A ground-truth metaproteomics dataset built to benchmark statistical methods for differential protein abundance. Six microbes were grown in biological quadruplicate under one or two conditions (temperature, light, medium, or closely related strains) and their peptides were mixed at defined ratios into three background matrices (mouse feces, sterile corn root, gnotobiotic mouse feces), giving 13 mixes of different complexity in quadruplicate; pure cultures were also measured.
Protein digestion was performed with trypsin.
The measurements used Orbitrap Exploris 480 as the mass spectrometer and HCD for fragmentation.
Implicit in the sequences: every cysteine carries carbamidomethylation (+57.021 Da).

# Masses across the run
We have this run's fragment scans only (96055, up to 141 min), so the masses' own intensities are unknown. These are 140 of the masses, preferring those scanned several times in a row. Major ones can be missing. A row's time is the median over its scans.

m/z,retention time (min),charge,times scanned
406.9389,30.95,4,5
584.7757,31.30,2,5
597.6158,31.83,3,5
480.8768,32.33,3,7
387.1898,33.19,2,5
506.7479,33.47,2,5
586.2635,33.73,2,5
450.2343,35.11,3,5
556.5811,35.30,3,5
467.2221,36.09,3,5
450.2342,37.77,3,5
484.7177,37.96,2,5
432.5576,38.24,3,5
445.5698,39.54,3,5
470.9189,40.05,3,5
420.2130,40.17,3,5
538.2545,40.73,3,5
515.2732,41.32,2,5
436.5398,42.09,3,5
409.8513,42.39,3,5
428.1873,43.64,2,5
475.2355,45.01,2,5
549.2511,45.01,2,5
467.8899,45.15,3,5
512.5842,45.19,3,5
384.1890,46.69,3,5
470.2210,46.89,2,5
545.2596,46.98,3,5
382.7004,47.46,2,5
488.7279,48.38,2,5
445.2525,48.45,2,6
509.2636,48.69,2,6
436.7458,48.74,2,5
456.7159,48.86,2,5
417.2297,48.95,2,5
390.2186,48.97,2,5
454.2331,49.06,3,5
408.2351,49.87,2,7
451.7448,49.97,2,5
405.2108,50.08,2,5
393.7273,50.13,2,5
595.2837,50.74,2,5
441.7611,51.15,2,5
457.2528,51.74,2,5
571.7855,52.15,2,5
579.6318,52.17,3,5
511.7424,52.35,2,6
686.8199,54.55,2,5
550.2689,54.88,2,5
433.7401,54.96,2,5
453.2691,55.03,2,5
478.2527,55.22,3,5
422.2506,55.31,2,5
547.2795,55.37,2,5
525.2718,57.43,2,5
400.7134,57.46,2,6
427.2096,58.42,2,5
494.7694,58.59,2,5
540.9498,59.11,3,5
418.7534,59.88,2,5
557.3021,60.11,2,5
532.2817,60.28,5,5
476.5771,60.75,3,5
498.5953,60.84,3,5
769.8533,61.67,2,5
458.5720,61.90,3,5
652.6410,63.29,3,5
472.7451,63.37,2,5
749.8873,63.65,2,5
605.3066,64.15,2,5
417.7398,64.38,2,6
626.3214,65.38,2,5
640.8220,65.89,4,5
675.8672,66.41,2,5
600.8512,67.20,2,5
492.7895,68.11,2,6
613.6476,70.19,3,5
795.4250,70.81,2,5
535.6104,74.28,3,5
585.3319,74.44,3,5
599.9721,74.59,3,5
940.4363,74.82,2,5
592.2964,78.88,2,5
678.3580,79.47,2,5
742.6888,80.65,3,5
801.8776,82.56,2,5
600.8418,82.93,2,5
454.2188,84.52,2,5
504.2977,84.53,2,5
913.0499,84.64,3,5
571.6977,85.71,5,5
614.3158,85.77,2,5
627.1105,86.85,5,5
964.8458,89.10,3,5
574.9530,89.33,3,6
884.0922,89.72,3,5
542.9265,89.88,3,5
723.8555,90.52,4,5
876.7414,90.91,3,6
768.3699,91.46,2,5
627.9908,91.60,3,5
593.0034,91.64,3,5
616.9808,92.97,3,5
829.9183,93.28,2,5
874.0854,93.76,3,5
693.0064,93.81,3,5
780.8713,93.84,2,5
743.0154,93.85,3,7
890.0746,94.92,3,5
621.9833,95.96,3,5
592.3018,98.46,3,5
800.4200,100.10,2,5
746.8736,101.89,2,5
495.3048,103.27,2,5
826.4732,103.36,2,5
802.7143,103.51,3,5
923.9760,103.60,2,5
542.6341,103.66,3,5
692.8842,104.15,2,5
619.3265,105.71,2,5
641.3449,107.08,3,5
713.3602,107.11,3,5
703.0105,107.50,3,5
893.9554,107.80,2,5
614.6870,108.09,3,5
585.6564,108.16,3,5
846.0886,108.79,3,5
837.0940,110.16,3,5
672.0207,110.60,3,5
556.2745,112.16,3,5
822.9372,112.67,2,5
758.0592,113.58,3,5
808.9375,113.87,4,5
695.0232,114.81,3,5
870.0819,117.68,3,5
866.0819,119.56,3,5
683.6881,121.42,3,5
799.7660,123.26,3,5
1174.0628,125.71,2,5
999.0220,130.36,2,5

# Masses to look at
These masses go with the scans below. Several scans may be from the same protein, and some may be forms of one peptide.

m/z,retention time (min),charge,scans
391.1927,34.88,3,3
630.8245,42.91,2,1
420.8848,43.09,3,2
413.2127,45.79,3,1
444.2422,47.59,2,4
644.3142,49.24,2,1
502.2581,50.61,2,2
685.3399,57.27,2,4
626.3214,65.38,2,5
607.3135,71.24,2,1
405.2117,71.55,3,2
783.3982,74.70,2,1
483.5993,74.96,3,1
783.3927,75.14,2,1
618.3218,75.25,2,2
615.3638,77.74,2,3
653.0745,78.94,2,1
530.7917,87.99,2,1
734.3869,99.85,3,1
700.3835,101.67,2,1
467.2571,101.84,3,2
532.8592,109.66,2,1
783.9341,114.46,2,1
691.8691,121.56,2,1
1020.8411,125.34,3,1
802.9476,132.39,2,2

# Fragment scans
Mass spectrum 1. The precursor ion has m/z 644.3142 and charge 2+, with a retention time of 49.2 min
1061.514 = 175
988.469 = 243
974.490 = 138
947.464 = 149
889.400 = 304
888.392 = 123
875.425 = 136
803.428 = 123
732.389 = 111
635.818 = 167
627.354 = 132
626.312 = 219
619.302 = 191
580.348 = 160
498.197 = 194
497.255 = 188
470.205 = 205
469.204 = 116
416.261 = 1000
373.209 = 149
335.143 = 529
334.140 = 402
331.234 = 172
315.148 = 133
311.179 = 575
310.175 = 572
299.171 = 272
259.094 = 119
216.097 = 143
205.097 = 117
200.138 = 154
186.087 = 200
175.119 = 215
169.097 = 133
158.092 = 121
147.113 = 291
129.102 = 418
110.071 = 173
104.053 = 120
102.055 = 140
Peptide: none found

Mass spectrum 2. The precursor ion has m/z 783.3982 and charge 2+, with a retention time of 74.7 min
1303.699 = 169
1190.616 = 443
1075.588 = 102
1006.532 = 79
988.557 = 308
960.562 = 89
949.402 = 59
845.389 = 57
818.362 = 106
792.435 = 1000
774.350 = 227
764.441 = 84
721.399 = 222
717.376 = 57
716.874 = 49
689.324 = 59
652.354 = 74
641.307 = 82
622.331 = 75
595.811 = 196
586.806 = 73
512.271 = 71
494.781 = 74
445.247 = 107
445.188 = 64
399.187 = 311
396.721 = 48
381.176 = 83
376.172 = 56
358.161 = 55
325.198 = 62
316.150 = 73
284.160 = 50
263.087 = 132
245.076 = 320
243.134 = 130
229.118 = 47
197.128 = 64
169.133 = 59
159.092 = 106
Peptide: APRPAEVAPVSDLED (confidence 0.99)
Source protein: NYN domain-containing protein (RL1504, Q1MJ61, Rhizobium johnstonii)
Peak labels: b8 792.435 | b12 1190.616 | y2-H2O 245.076 | int(PVSD) 399.187 | b10 988.557 | y7 774.350 | b7 721.399 | b12(2+) 595.811 | b13 1303.699 | y2 263.087 | int(LE) 243.134 | b9(2+) 445.247 | b11 1075.588 | a10 960.562 | a8 764.441 | b6 622.331 | b13(2+) 652.354 | b10(2+) 494.781 | b12-H2O(2+) 586.806 | int(SDL) 316.150 | int(PVSDL) 512.271 | int(PV) 197.128 | b3 325.198 | int(PV-CO) 169.133 | b14(2+) iso1 717.376 | y8 845.389 | y3 376.172 | y3-H2O 358.161 | int(PVS) 284.160 | b14(2+) 716.874 | b8(2+) 396.721 | int(EV) 229.118

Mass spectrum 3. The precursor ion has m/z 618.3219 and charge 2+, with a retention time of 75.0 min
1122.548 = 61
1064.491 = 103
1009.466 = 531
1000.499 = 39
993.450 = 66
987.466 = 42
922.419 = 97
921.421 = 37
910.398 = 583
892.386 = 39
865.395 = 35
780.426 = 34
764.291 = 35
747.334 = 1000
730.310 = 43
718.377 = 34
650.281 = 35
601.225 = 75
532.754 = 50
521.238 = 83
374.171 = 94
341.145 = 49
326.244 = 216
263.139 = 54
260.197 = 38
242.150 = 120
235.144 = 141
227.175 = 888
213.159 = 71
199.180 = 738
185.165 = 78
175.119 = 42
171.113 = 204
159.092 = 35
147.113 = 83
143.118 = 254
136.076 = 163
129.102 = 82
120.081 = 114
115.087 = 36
Peptide: LLVYPENMEK (confidence 0.99)
Source protein: Adenylosuccinate lyase (purB, Q1MG34, Rhizobium johnstonii)
Peak labels: y6 747.334 | b2 227.175 | a2 199.180 | y7 910.398 | y8 1009.466 | b3 326.244 | Imm-Y 136.076 | int(VY-CO) 235.144 | y6(2+) 374.171 | y4 521.238 | y1 147.113 | y1-H2O 129.102 | int(LV-CO) 185.165 | int(PENME) 601.225 | int(LV) 213.159 | y9 1122.548 | int(VY) 263.139 | int(PEN) 341.145 | y6-NH3 730.310 | y7-H2O 892.386 | y5 650.281

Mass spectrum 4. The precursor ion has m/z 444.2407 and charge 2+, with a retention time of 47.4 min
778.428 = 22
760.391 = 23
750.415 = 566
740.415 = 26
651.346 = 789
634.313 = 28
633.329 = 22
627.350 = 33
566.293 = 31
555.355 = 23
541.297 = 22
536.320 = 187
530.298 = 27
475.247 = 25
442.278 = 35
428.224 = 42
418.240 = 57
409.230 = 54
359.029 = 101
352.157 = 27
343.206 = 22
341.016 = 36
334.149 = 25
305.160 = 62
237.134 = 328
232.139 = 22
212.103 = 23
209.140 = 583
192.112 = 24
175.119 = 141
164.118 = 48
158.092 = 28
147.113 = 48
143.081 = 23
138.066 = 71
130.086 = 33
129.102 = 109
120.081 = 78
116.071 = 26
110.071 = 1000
Peptide: HVDTIFR (confidence 0.99)
Source protein: Adenylosuccinate lyase (purB, Q1MG34, Rhizobium johnstonii)
Peak labels: Imm-H 110.071 | y5 651.346 | a2 209.140 | y6 750.415 | b2 237.134 | y4 536.320 | y1 175.119 | Imm-F 120.081 | y2-NH3 305.160 | y3-NH3 418.240 | b5 566.293 | y1-NH3 158.092 | y5-NH3 634.313 | b3-H2O 334.149

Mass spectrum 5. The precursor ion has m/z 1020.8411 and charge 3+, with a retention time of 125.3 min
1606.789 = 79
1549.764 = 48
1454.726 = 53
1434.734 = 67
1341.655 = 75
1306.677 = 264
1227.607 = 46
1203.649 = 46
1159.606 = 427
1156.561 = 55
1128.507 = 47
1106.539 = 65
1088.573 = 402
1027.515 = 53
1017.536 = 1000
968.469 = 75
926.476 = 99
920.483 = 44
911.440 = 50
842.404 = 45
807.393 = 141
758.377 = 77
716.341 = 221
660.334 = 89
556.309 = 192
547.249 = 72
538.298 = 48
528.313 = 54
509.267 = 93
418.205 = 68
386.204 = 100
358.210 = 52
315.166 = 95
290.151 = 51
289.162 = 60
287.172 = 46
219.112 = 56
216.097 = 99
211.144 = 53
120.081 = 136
Peptide: SGAVAGLCPITEANLGDGAFAAPLFLEEGGR (confidence 0.99)
Source protein: Histidine degradation related amidohydrolase (pRL110207, Q1M6H9, Rhizobium johnstonii)
Peak labels: y9 1017.536 | y11 1159.606 | y10 1088.573 | y12 1306.677 | b8 716.341 | b7 556.309 | y7 807.393 | Imm-F 120.081 | b5 386.204 | b3 216.097 | b10 926.476 | b4 315.166 | y9(2+) 509.267 | y6 660.334 | y16 1606.789 | b14 1341.655 | y5 547.249 | y4 418.205 | y14 1434.734 | y3 289.162 | int(AF) 219.112 | b12 1156.561 | a7 528.313 | b15 1454.726 | b11 1027.515 | int(PI) 211.144 | a5 358.210 | int(AFA) 290.151 | y15 1549.764 | b7-H2O 538.298 | a4 287.172 | b13 1227.607 | y8 920.483

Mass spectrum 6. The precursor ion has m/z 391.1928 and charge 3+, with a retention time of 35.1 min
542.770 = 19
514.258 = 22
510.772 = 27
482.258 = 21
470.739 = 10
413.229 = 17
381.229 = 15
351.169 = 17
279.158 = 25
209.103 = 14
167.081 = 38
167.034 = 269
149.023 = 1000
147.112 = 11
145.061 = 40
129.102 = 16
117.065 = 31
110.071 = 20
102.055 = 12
Peptide: unknown

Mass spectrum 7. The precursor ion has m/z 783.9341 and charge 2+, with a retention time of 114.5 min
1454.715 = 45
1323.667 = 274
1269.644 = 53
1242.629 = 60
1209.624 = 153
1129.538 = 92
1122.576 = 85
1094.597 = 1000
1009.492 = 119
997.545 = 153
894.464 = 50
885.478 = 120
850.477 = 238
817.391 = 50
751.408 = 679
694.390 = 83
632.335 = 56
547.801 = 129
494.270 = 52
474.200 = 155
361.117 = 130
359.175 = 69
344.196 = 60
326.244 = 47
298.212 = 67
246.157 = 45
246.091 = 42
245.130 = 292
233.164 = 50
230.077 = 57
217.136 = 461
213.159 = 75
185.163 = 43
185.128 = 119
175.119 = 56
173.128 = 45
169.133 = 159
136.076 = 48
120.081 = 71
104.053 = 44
Peptide: IALFIDGANLYAASK (confidence 0.90)
Source protein: NYN domain-containing protein (RL1504, Q1MJ61, Rhizobium johnstonii)
Peak labels: b2 185.128 | y10 1009.492 | y11 1122.576 | Imm-F 120.081 | b3 298.212 | y12 1269.644 | y9 894.464 | Imm-Y 136.076
Apparently also in the isolation window: IMNDPFVGSLTFAR/2 at m/z 784.40, with y1 175.119 | b2 245.130 | y2 246.157 | b3 359.175 | b4 474.200 | y4 494.270 | y6 694.390 | y7 751.408 | b7 817.391 | y8 850.477 | y9 997.545 | y10 1094.597 | y11 1209.624 | y12 1323.667 | y13 1454.715

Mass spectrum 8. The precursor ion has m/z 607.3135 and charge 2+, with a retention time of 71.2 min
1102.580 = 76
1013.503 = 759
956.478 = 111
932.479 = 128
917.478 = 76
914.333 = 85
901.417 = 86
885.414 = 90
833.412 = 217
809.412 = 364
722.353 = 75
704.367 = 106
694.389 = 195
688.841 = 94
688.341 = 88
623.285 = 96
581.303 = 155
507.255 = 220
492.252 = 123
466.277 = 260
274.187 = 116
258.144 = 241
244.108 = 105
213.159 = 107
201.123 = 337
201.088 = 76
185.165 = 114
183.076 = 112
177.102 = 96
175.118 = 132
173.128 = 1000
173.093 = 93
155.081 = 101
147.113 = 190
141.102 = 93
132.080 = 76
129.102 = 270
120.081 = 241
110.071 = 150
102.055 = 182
Peptide: SLGFDIDYRK (confidence 0.99)
Source protein: NYN domain-containing protein (RL1504, Q1MJ61, Rhizobium johnstonii)
Peak labels: a2 173.128 | y8 1013.503 | y6 809.412 | b2 201.123 | y1-H2O 129.102 | y3 466.277 | b3 258.144 | Imm-F 120.081 | y8(2+) 507.255 | y5 694.389 | y1 147.113 | y4 581.303 | y7 956.478

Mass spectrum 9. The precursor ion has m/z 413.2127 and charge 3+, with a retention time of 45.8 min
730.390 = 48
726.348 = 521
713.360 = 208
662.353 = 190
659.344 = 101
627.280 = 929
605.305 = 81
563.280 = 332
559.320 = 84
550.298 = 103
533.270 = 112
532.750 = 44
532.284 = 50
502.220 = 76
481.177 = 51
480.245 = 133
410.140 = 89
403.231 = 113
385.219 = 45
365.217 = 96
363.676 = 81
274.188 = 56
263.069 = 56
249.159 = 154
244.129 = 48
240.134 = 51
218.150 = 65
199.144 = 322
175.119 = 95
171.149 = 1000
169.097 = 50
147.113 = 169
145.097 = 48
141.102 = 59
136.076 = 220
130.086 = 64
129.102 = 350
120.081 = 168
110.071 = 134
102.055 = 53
Peptide: EKFDLGYHTK (confidence 0.90)
Source protein: Adenylosuccinate lyase (purB, Q1MG34, Rhizobium johnstonii)
Peak labels: y1-H2O 129.102 | Imm-Y 136.076 | y1 147.113 | Imm-F 120.081 | Imm-H 110.071 | y5 605.305 | b4-H2O 502.220 | y1-NH3 130.086 | a1 102.055 | b2-H2O 240.134 | y3 385.219
Apparently also in the isolation window: VVM[+15.9949]DFAK/2 at m/z 413.21, with b2 199.144 | y2 218.150 | y3 365.217 | y4 480.245 | y5 627.280 | y6 726.348

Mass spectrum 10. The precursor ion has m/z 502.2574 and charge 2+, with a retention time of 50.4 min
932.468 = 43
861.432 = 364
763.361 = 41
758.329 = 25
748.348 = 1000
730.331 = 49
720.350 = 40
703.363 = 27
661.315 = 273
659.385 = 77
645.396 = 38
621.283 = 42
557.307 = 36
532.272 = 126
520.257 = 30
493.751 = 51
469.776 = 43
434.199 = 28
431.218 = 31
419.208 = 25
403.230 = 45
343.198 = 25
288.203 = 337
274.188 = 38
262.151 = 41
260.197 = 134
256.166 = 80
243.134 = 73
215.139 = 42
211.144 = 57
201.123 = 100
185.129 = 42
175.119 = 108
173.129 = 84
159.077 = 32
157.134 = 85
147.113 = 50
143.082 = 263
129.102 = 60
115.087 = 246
Peptide: AALSEEDIR (confidence 0.99)
Source protein: Adenylosuccinate lyase (purB, Q1MG34, Rhizobium johnstonii)
Peak labels: y6 748.348 | y7 861.432 | y2 288.203 | y5 661.315 | b2 143.082 | a2 115.087 | y4 532.272 | y1 175.119 | int(LS) 201.123 | int(AL-CO) 157.134 | int(LS-CO) 173.129 | b3 256.166 | y6-H2O 730.331 | y3 403.230 | y8 932.468 | int(AL) 185.129 | y7(2+) 431.218 | b4 343.198

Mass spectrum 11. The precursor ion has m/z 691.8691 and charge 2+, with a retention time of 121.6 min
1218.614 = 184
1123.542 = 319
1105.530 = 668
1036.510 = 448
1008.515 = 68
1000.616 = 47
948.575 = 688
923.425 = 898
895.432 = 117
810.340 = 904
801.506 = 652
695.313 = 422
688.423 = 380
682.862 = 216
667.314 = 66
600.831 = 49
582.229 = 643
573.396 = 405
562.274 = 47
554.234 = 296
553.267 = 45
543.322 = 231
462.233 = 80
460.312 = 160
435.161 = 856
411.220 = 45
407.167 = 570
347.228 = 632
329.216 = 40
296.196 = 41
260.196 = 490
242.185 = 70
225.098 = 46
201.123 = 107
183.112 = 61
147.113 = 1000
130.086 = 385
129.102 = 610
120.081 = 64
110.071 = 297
Peptide: [-17.0265]-QADHFIDLLSLK (confidence 0.99)
Source protein: NYN domain-containing protein (RL1504, Q1MJ61, Rhizobium johnstonii)
Peak labels: y1 147.113 | b7 810.340 | b8 923.425 | b4 435.161 | y8 948.575 | b10-H2O 1105.530 | y7 801.506 | b5 582.229 | y3 347.228 | y1-H2O 129.102 | a4 407.167 | y2 260.196 | b9 1036.510 | b6 695.313 | y5 573.396 | y1-NH3 130.086 | y6 688.423 | b10 1123.542 | Imm-H 110.071 | a5 554.234 | y9(2+) 543.322 | precursor-H2O(2+) 682.862 | b11-H2O 1218.614 | y4 460.312 | a8 895.432 | int(LS) 201.123 | y2-H2O 242.185 | a9 1008.515 | a6 667.314 | Imm-F 120.081 | int(LS-H2O) 183.112 | y10(2+) 600.831 | b10(2+) 562.274 | b10-H2O(2+) 553.267 | y3-H2O 329.216

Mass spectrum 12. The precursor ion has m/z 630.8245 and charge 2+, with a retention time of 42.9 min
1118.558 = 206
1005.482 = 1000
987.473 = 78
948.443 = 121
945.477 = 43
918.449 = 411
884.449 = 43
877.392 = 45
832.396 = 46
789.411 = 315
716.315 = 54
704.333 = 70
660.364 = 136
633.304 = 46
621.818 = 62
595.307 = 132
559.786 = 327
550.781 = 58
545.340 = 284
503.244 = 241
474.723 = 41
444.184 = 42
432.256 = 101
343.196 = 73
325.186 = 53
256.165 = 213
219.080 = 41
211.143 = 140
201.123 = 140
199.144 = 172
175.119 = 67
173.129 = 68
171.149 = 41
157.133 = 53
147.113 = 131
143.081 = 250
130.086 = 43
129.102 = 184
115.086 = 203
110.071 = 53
Relative to scan 10, this peptide measures about 257.13 Da heavier. Recurring here: scan 10's b2, b3 and b4. Moved by the same mass: scan 10's y1 to 432.256 (y3 here), y2 to 545.340 (y4 here), y3 to 660.364 (y5 here), y4 to 789.411 (y6 here), y5 to 918.449 (y7 here).
Peptide: AALSEEDIREK (confidence 0.99)
Source protein: Adenylosuccinate lyase (purB, Q1MG34, Rhizobium johnstonii)
Peak labels: y8 1005.482 | y7 918.449 | y9(2+) 559.786 | y6 789.411 | y4 545.340 | b2 143.081 | y8(2+) 503.244 | b3 256.165 | y9 1118.558 | a2 115.086 | y1-H2O 129.102 | int(LS) 201.123 | y5 660.364 | y10(2+) 595.307 | y1 147.113 | y3 432.256 | y8-H2O 987.473 | b4 343.196 | int(LS-CO) 173.129 | precursor-H2O(2+) 621.818 | y9-H2O(2+) 550.781 | b7 716.315 | b4-H2O 325.186 | y1-NH3 130.086

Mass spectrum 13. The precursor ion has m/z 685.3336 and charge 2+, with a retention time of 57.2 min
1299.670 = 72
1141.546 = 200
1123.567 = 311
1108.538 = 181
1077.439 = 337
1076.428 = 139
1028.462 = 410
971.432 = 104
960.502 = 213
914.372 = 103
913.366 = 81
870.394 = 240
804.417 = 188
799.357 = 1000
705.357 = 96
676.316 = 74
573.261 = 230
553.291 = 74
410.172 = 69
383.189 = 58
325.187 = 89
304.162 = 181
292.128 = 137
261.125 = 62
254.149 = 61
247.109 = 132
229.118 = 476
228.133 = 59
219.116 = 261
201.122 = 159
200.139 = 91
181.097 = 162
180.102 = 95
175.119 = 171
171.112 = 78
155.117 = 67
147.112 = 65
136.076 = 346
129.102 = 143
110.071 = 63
Peptide: VEIGTAPEPGDER (confidence 0.99)
Source protein: Histidine degradation related amidohydrolase (pRL110207, Q1M6H9, Rhizobium johnstonii)
Peak labels: y7 799.357 | b2 229.118 | y10 1028.462 | y8 870.394 | y5 573.261 | y11 1141.546 | y2 304.162 | y1 175.119 | a2 201.122 | y9 971.432 | int(IG) 171.112 | b6-H2O 553.291
Apparently also in the isolation window: M[+15.9949]VYGVVQTETAR/2 at m/z 685.34, with b2 247.109 | b3 410.172 | y7 804.417 | y9 960.502 | y10 1123.567

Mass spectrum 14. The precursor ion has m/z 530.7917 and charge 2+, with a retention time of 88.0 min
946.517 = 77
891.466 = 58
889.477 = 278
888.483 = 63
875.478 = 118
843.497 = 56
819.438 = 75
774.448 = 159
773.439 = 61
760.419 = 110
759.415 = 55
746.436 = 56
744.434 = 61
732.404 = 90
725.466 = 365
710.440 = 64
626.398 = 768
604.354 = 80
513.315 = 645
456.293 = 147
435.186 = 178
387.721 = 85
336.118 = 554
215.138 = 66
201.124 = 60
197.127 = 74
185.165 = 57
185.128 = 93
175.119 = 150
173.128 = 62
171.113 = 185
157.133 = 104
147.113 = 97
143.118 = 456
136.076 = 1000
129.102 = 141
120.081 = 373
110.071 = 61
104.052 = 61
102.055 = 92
Peptide: IAGEMLDLAK (confidence 0.45); or AAEYLLAGPR (confidence 0.20)
Source protein: Non-homologous end joining protein Ku (ku, A0A2Z4YRT6, Rhizobium leguminosarum), if the peptide is right
Peak labels (best match): y1-H2O 129.102 | a2 157.133 | y1 147.113 | b2 185.128 | Imm-E 102.055 | y7 819.438 | Imm-M 104.052 | y2-NH3 201.124

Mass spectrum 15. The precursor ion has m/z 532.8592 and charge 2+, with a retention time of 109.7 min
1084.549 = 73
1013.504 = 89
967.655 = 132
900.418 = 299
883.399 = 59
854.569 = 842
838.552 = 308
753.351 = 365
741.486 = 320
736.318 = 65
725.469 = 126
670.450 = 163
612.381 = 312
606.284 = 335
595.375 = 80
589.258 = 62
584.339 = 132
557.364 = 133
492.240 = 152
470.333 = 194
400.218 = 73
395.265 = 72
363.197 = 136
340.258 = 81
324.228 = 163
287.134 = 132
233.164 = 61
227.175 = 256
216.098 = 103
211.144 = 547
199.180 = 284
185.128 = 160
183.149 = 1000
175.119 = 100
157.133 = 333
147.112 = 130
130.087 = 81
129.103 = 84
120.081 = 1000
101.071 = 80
Peptide: unassigned
Seems to contain ions of: ALISQALFFNESTR/3 at m/z 532.95, with y1 175.119 | b2 185.128 | y3 363.197 | y4 492.240 | b6 584.339 | y5 606.284 | y6 753.351 | y7 900.418 | y8 1013.504 | y9 1084.549

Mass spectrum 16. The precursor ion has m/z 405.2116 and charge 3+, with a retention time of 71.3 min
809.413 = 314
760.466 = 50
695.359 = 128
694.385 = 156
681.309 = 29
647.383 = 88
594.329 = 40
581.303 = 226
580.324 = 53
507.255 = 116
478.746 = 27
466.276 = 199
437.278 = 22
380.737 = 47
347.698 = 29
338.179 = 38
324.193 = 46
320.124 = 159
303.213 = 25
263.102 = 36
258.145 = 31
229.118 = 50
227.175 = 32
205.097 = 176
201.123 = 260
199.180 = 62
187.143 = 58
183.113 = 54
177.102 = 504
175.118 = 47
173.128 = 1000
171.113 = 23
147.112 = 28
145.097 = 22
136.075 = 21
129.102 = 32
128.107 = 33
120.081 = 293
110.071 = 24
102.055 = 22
Same neutral mass as scan 8, at another charge and at about the same time. Shared peaks include that scan's b2, b3, y1, y3, y4, y5, y6 and y8(2+).
Peptide: SLGFDIDYRK (confidence 0.99)
Source protein: NYN domain-containing protein (RL1504, Q1MJ61, Rhizobium johnstonii)
Peak labels: a2 173.128 | int(GF-CO) 177.102 | y6 809.413 | Imm-F 120.081 | b2 201.123 | y4 581.303 | y3 466.276 | int(GF) 205.097 | int(GFD) 320.124 | y5 694.385 | y8(2+) 507.255 | b2-H2O 183.113 | int(DI) 229.118 | int(FD) 263.102 | y1-H2O 129.102 | b3 258.145 | y5(2+) 347.698 | y1 147.112 | y7(2+) 478.746 | y2 303.213 | int(LG) 171.113 | Imm-Y 136.075

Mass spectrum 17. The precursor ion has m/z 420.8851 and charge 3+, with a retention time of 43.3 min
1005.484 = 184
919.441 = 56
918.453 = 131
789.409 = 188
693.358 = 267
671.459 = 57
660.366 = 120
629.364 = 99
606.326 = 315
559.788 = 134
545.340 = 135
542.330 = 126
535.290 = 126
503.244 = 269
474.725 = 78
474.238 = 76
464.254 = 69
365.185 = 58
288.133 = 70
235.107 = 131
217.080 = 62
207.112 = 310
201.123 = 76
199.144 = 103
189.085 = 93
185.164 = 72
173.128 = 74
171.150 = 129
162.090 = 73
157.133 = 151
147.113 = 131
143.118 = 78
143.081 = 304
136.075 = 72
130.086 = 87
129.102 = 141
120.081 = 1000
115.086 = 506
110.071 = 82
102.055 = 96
The same neutral mass as scan 12, at another charge and at about the same time. Recurring here: that scan's y1, y4, y5, y6, y7, y8, y8(2+) and y9(2+).
Peptide: AALSEEDIREK (confidence 0.99)
Source protein: Adenylosuccinate lyase (purB, Q1MG34, Rhizobium johnstonii)
Peak labels: a2 115.086 | b2 143.081 | y8(2+) 503.244 | y6 789.409 | y8 1005.484 | y1-H2O 129.102 | y4 545.340 | y9(2+) 559.788 | y1 147.113 | y7 918.453 | y5 660.366 | Imm-E 102.055 | y1-NH3 130.086
Apparently also in the isolation window: FSAAVM[+15.9949]AK/2 at m/z 420.72, with b2 235.107 | y3 365.185 | y4 464.254 | y5 535.290 | y6 606.326 | y7 693.358

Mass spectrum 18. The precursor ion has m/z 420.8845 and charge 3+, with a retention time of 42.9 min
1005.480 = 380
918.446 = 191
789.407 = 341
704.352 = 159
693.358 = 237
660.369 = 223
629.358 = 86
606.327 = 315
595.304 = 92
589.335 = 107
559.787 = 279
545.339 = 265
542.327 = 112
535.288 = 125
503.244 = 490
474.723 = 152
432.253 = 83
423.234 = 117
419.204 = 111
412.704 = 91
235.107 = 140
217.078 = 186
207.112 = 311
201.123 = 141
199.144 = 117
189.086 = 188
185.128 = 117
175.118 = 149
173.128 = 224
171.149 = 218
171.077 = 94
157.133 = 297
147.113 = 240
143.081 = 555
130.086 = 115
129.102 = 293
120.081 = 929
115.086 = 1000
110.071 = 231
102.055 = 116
Same precursor as scan 17 and at about the same time. The peaks in common include that scan's y1, y4, y5, y6, y7, y8, y8(2+) and y9(2+).
Peptide: AALSEEDIREK (confidence 0.99)
Source protein: Adenylosuccinate lyase (purB, Q1MG34, Rhizobium johnstonii)
Peak labels: a2 115.086 | b2 143.081 | y8(2+) 503.244 | y8 1005.480 | y6 789.407 | int(AL-CO) 157.133 | y1-H2O 129.102 | y9(2+) 559.787 | y4 545.339 | y1 147.113 | int(LS-CO) 173.128 | y5 660.369 | y7 918.446 | int(LS) 201.123 | int(AL) 185.128 | Imm-E 102.055 | y1-NH3 130.086 | y10(2+) 595.304 | y3 432.253

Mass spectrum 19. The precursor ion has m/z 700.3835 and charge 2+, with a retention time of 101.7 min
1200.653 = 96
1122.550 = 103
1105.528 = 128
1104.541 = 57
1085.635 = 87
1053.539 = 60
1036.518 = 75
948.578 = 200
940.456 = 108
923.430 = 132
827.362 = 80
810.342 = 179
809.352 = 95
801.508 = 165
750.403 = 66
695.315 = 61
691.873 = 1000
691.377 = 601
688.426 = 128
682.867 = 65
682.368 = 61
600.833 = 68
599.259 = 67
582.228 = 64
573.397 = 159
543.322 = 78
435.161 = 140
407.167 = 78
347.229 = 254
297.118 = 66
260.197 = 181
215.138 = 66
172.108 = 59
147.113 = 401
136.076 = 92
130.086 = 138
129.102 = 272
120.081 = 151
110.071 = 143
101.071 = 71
Relative to scan 11, this peptide measures about 17.03 Da heavier. The peaks in common include that scan's y2, y3, y5, y6, y7, y8, y9(2+) and y10(2+). Moved by the same mass: that scan's b5 to 599.259, b7 to 827.362, b8 to 940.456, b9 to 1053.539.
Peptide: QADHFIDLLSLK (confidence 0.99)
Source protein: NYN domain-containing protein (RL1504, Q1MJ61, Rhizobium johnstonii)
Peak labels: precursor-NH3(2+) 691.873 | precursor-H2O(2+) 691.377 | y1 147.113 | y1-H2O 129.102 | y3 347.229 | y8 948.578 | y2 260.197 | b7-NH3 810.342 | y7 801.508 | y5 573.397 | Imm-F 120.081 | Imm-H 110.071 | b4-NH3 435.161 | y1-NH3 130.086 | b8-NH3 923.430 | y6 688.426 | b8 940.456 | b10-H2O 1122.550 | y10 1200.653 | b7-H2O 809.352 | y9 1085.635 | b7 827.362 | y9(2+) 543.322 | b9-NH3 1036.518 | a1 101.071 | y10(2+) 600.833 | b5 599.259 | b3-H2O 297.118 | b5-NH3 582.228 | b6-NH3 695.315 | b9 1053.539 | a2 172.108

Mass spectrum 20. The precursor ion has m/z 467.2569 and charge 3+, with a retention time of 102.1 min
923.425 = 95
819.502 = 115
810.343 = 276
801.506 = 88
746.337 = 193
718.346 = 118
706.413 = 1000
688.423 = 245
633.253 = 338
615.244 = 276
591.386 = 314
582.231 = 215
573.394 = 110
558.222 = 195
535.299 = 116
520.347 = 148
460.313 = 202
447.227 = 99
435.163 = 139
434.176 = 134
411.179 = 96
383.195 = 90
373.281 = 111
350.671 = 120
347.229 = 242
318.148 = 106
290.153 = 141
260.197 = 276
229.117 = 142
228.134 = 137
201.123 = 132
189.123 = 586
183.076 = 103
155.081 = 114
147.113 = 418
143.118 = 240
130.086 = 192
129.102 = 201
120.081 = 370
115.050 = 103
The same neutral mass as scan 19, at another charge and at about the same time. Shared peaks include that scan's y1, y2, y3, y5, y6 and y7.
Peptide: QADHFIDLLSLK (confidence 0.99)
Source protein: NYN domain-containing protein (RL1504, Q1MJ61, Rhizobium johnstonii)
Peak labels: y1 147.113 | Imm-F 120.081 | b7-NH3 810.343 | y2 260.197 | y6 688.423 | y3 347.229 | b5-NH3 582.231 | y4 460.313 | y1-H2O 129.102 | y1-NH3 130.086 | b4-NH3 435.163 | b4-H2O 434.176 | y5 573.394 | b2-NH3 183.076 | b8-NH3 923.425 | y7 801.506
Apparently also in the isolation window: GGLDAFLLK/2 at m/z 467.27, with b2 115.050 | b3 228.134 | y3 373.281 | y4 520.347 | y5 591.386 | y6 706.413 | y7 819.502

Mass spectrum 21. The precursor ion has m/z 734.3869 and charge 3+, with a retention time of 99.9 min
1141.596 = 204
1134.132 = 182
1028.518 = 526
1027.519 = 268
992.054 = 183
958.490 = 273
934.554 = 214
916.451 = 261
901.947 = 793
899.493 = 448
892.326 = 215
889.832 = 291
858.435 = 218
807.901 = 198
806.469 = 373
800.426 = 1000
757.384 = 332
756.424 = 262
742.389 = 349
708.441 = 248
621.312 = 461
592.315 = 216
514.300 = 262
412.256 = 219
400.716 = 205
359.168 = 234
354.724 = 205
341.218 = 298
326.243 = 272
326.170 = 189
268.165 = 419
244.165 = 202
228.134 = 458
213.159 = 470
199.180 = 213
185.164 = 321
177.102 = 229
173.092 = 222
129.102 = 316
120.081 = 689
Peptide: VSVISTMATQPPMIADDLRR (confidence 0.90)
Source protein: NYN domain-containing protein (RL1504, Q1MJ61, Rhizobium johnstonii)
Peak labels: y16(2+) 901.947 | b3-H2O 268.165 | y13(2+) 742.389 | y17(2+) 958.490 | y15(2+) 858.435 | y10(2+) 592.315 | y14(2+) 807.901
Apparently also in the isolation window: VILIGNVGADPEIR/2 at m/z 733.42, with b2 213.159 | b3 326.243 | y4 514.300 | y7 757.384 | y10 1027.519

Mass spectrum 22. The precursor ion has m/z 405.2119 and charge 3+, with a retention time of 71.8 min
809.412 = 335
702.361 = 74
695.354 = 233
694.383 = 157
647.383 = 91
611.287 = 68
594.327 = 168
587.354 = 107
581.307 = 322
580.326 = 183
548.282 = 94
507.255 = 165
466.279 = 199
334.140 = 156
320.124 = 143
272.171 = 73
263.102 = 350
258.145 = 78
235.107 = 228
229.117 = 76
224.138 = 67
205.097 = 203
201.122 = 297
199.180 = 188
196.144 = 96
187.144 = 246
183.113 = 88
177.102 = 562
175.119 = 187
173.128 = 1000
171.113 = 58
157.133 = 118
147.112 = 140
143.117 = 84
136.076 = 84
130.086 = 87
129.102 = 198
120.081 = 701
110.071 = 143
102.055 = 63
The same precursor as scan 16 and at about the same time. Recurring here: that scan's b2, b3, y1, y3, y4, y5, y6 and y8(2+).
Peptide: SLGFDIDYRK (confidence 0.99)
Source protein: NYN domain-containing protein (RL1504, Q1MJ61, Rhizobium johnstonii)
Peak labels: a2 173.128 | Imm-F 120.081 | int(GF-CO) 177.102 | int(FD) 263.102 | y6 809.412 | y4 581.307 | b2 201.122 | int(FD-CO) 235.107 | int(GF) 205.097 | y3 466.279 | y1-H2O 129.102 | y8(2+) 507.255 | y5 694.383 | int(GFD) 320.124 | y1 147.112 | int(IDYR) 548.282 | b2-H2O 183.113 | y1-NH3 130.086 | int(LG-CO) 143.117 | Imm-Y 136.076 | b3 258.145 | int(DI) 229.117 | int(LG) 171.113

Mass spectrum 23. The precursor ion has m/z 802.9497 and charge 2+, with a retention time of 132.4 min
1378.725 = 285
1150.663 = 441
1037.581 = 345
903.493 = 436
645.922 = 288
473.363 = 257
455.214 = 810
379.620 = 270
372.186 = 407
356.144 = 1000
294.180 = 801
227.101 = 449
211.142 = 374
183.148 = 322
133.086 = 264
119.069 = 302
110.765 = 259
Peptide: none found

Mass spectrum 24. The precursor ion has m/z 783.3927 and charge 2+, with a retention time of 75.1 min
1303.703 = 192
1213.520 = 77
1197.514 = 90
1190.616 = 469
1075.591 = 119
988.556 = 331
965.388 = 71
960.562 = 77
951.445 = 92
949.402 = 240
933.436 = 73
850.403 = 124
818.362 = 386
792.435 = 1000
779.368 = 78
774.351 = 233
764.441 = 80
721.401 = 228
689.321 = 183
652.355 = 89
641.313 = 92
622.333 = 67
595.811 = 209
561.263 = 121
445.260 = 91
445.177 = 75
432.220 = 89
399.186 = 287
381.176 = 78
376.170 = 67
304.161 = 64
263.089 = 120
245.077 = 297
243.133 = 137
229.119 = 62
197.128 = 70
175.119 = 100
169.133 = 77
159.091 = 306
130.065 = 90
Same precursor as scan 2 and at about the same time. The peaks in common include scan 2's b11, b12, b12(2+), b13, b13(2+), y2, y3 and y7.
Peptide: APRPAEVAPVSDLED (confidence 0.99)
Source protein: NYN domain-containing protein (RL1504, Q1MJ61, Rhizobium johnstonii)
Peak labels: b8 792.435 | b12 1190.616 | b10 988.556 | y2-H2O 245.077 | int(PVSD) 399.186 | y7 774.351 | b7 721.401 | b12(2+) 595.811 | b13 1303.703 | int(LE) 243.133 | y2 263.089 | b11 1075.591 | int(PVSDLE) 641.313 | b13(2+) 652.355 | a8 764.441 | a10 960.562 | int(PV-CO) 169.133 | int(PV) 197.128 | y3 376.170 | b6 622.333 | int(EV) 229.119
Apparently also in the isolation window: IGEVHDGAATM[+15.9949]DWMEQEQER/3 at m/z 783.33, with y1 175.119 | y2 304.161 | y3 432.220 | y4 561.263 | y5 689.321 | b8 779.368 | y6 818.362 | b9 850.403 | y7 949.402 | b12 1213.520

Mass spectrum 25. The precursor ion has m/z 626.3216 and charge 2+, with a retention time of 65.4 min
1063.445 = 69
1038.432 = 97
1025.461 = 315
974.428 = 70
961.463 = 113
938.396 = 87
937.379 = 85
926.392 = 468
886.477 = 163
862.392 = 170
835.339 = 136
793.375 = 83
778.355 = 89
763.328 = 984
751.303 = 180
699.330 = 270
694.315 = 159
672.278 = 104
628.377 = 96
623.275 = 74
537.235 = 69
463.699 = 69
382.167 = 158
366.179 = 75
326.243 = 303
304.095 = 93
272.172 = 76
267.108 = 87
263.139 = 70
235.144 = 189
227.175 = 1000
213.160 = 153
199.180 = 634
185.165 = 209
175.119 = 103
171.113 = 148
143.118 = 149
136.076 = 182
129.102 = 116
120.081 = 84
Compared with scan 3, the neutral mass is about 16.00 Da heavier. Shared peaks include scan 3's b2 and b3. Moved by the same mass, divided by the ion's charge: that scan's y4 to 537.235, y6 to 763.328, y6(2+) to 382.167, y7 to 926.392, y8 to 1025.461.
Peptide: LLVYPENM[+15.9949]EK (confidence 0.90)
Source protein: Adenylosuccinate lyase (purB, Q1MG34, Rhizobium johnstonii)
Peak labels: b2 227.175 | y6 763.328 | a2 199.180 | y7 926.392 | y8 1025.461 | b3 326.243 | y6-CH4SO 699.330 | int(LV-CO) 185.165 | int(VY-CO) 235.144 | Imm-Y 136.076 | y7-CH4SO 862.392 | y6(2+) 382.167 | int(LV) 213.160 | y1-H2O 129.102 | y8-CH4SO 961.463 | int(VY) 263.139 | y4 537.235 | y7(2+) 463.699

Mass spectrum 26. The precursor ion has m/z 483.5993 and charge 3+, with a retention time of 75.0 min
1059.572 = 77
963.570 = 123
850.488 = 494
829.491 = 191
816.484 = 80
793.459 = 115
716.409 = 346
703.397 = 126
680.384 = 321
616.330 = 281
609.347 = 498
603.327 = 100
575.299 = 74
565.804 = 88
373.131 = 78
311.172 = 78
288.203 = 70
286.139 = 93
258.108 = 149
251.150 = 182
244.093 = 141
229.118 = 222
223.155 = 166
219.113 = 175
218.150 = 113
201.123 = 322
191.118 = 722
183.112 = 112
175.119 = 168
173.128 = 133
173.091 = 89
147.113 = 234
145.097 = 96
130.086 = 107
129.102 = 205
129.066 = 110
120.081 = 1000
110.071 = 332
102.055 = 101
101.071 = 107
Peptide: LDGAELGLAPHSLR (confidence 0.99)
Source protein: Histidine degradation related amidohydrolase (pRL110207, Q1M6H9, Rhizobium johnstonii)
Peak labels: y5 609.347 | y8 850.488 | Imm-H 110.071 | a2 201.123 | y6 680.384 | b2 229.118 | y1 175.119 | int(GAE) 258.108 | int(DGA) 244.093 | y9 963.570 | y7 793.459 | Imm-E 102.055 | b3 286.139 | y2 288.203
Apparently also in the isolation window: AFTADQLKDELAK/3 at m/z 483.92, with y1 147.113 | y2 218.150 | b2 219.113 | y5 575.299 | y6 703.397 | y7 816.484 | y9 1059.572

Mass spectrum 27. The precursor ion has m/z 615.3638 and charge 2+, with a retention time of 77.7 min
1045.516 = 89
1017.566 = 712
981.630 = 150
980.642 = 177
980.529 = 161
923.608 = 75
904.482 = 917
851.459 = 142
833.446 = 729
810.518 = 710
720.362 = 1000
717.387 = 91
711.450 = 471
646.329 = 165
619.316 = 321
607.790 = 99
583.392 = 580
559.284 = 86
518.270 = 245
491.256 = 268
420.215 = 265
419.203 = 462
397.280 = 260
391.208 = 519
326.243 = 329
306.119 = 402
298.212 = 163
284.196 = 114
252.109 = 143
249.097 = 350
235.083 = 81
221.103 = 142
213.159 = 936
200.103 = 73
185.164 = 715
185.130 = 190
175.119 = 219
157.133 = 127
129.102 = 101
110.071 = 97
Peptide: VLLALTQAGTSR (confidence 0.99)
Source protein: Adenylosuccinate lyase (purB, Q1MG34, Rhizobium johnstonii)
Peak labels: y7 720.362 | b2 213.159 | y9 904.482 | y8 833.446 | a2 185.164 | y10 1017.566 | b3 326.243 | y6 619.316 | y5 491.256 | y4 420.215 | b4 397.280 | y1 175.119 | int(LA) 185.130 | int(LLA) 298.212 | int(LA-CO) 157.133 | int(QA) 200.103

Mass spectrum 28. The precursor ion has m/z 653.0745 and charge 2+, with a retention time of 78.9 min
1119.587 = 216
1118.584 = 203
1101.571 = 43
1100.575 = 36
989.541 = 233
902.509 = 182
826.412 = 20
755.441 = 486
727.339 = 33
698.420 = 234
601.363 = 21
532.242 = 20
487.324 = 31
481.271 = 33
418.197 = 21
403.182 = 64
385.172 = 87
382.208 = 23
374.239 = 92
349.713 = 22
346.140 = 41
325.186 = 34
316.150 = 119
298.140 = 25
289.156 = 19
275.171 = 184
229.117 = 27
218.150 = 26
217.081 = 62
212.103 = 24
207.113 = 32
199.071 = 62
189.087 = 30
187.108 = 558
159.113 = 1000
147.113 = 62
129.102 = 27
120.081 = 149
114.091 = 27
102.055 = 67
Peptide: no reliable match
Seems to contain ions of: SVESFGPNLVGAK/2 at m/z 652.84, with y1 147.113 | b2 187.108 | y2 218.150 | y3 275.171 | b3 316.150 | y4 374.239 | b4 403.182 | y5 487.324 | y6 601.363 | y7 698.420 | y8 755.441 | y9 902.509 | y10 989.541 | y11 1118.584

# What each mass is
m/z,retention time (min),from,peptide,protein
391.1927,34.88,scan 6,not assigned,-
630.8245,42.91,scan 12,AALSEEDIREK,purB
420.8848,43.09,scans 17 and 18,AALSEEDIREK,purB
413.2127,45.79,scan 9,EKFDLGYHTK,purB
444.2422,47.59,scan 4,HVDTIFR,purB
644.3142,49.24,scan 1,not assigned,-
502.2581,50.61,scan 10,AALSEEDIR,purB
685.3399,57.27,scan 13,VEIGTAPEPGDER,Histidine degradation related amidohydrolase (Q1M6H9)
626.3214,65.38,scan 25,LLVYPENM[+15.9949]EK,purB
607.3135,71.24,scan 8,SLGFDIDYRK,NYN domain-containing protein (Q1MJ61)
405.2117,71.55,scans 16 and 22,SLGFDIDYRK,NYN domain-containing protein (Q1MJ61)
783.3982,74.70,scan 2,APRPAEVAPVSDLED,NYN domain-containing protein (Q1MJ61)
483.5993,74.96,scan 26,LDGAELGLAPHSLR,Histidine degradation related amidohydrolase (Q1M6H9)
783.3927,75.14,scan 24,APRPAEVAPVSDLED,NYN domain-containing protein (Q1MJ61)
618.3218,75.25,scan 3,LLVYPENMEK,purB
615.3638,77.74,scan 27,VLLALTQAGTSR,purB
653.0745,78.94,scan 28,not assigned,-
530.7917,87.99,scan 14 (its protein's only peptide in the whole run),IAGEMLDLAK (only a guess),"Non-homologous end joining protein Ku (A0A2Z4YRT6), if the peptide is right (rests on one peptide)"
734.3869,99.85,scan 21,VSVISTMATQPPMIADDLRR,NYN domain-containing protein (Q1MJ61)
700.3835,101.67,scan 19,QADHFIDLLSLK,NYN domain-containing protein (Q1MJ61)
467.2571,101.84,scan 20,QADHFIDLLSLK,NYN domain-containing protein (Q1MJ61)
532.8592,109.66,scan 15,not assigned,-
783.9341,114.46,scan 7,IALFIDGANLYAASK,NYN domain-containing protein (Q1MJ61)
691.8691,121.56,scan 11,[-17.0265]-QADHFIDLLSLK,NYN domain-containing protein (Q1MJ61)
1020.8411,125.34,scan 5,SGAVAGLCPITEANLGDGAFAAPLFLEEGGR,Histidine degradation related amidohydrolase (Q1M6H9)
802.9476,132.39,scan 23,not assigned,-

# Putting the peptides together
- Scans 2, 7, 8, 11, 16, 19, 20, 21, 22 and 24: 5 peptides of NYN domain-containing protein (RL1504, Q1MJ61, Rhizobium johnstonii). These scans cover residues 8-32, 137-168 and 179-193 of its 193 residues.
- Scans 3, 4, 9, 10, 12, 17, 18, 25 and 27: 6 peptides of Adenylosuccinate lyase (purB, Q1MG34, Rhizobium johnstonii). These scans cover residues 337-346, 360-371 and 404-429 of its 435 residues.
- Scans 5, 13 and 26: 3 peptides of Histidine degradation related amidohydrolase (pRL110207, Q1M6H9, Rhizobium johnstonii). These scans cover residues 31-43, 196-209 and 283-313 of its 448 residues.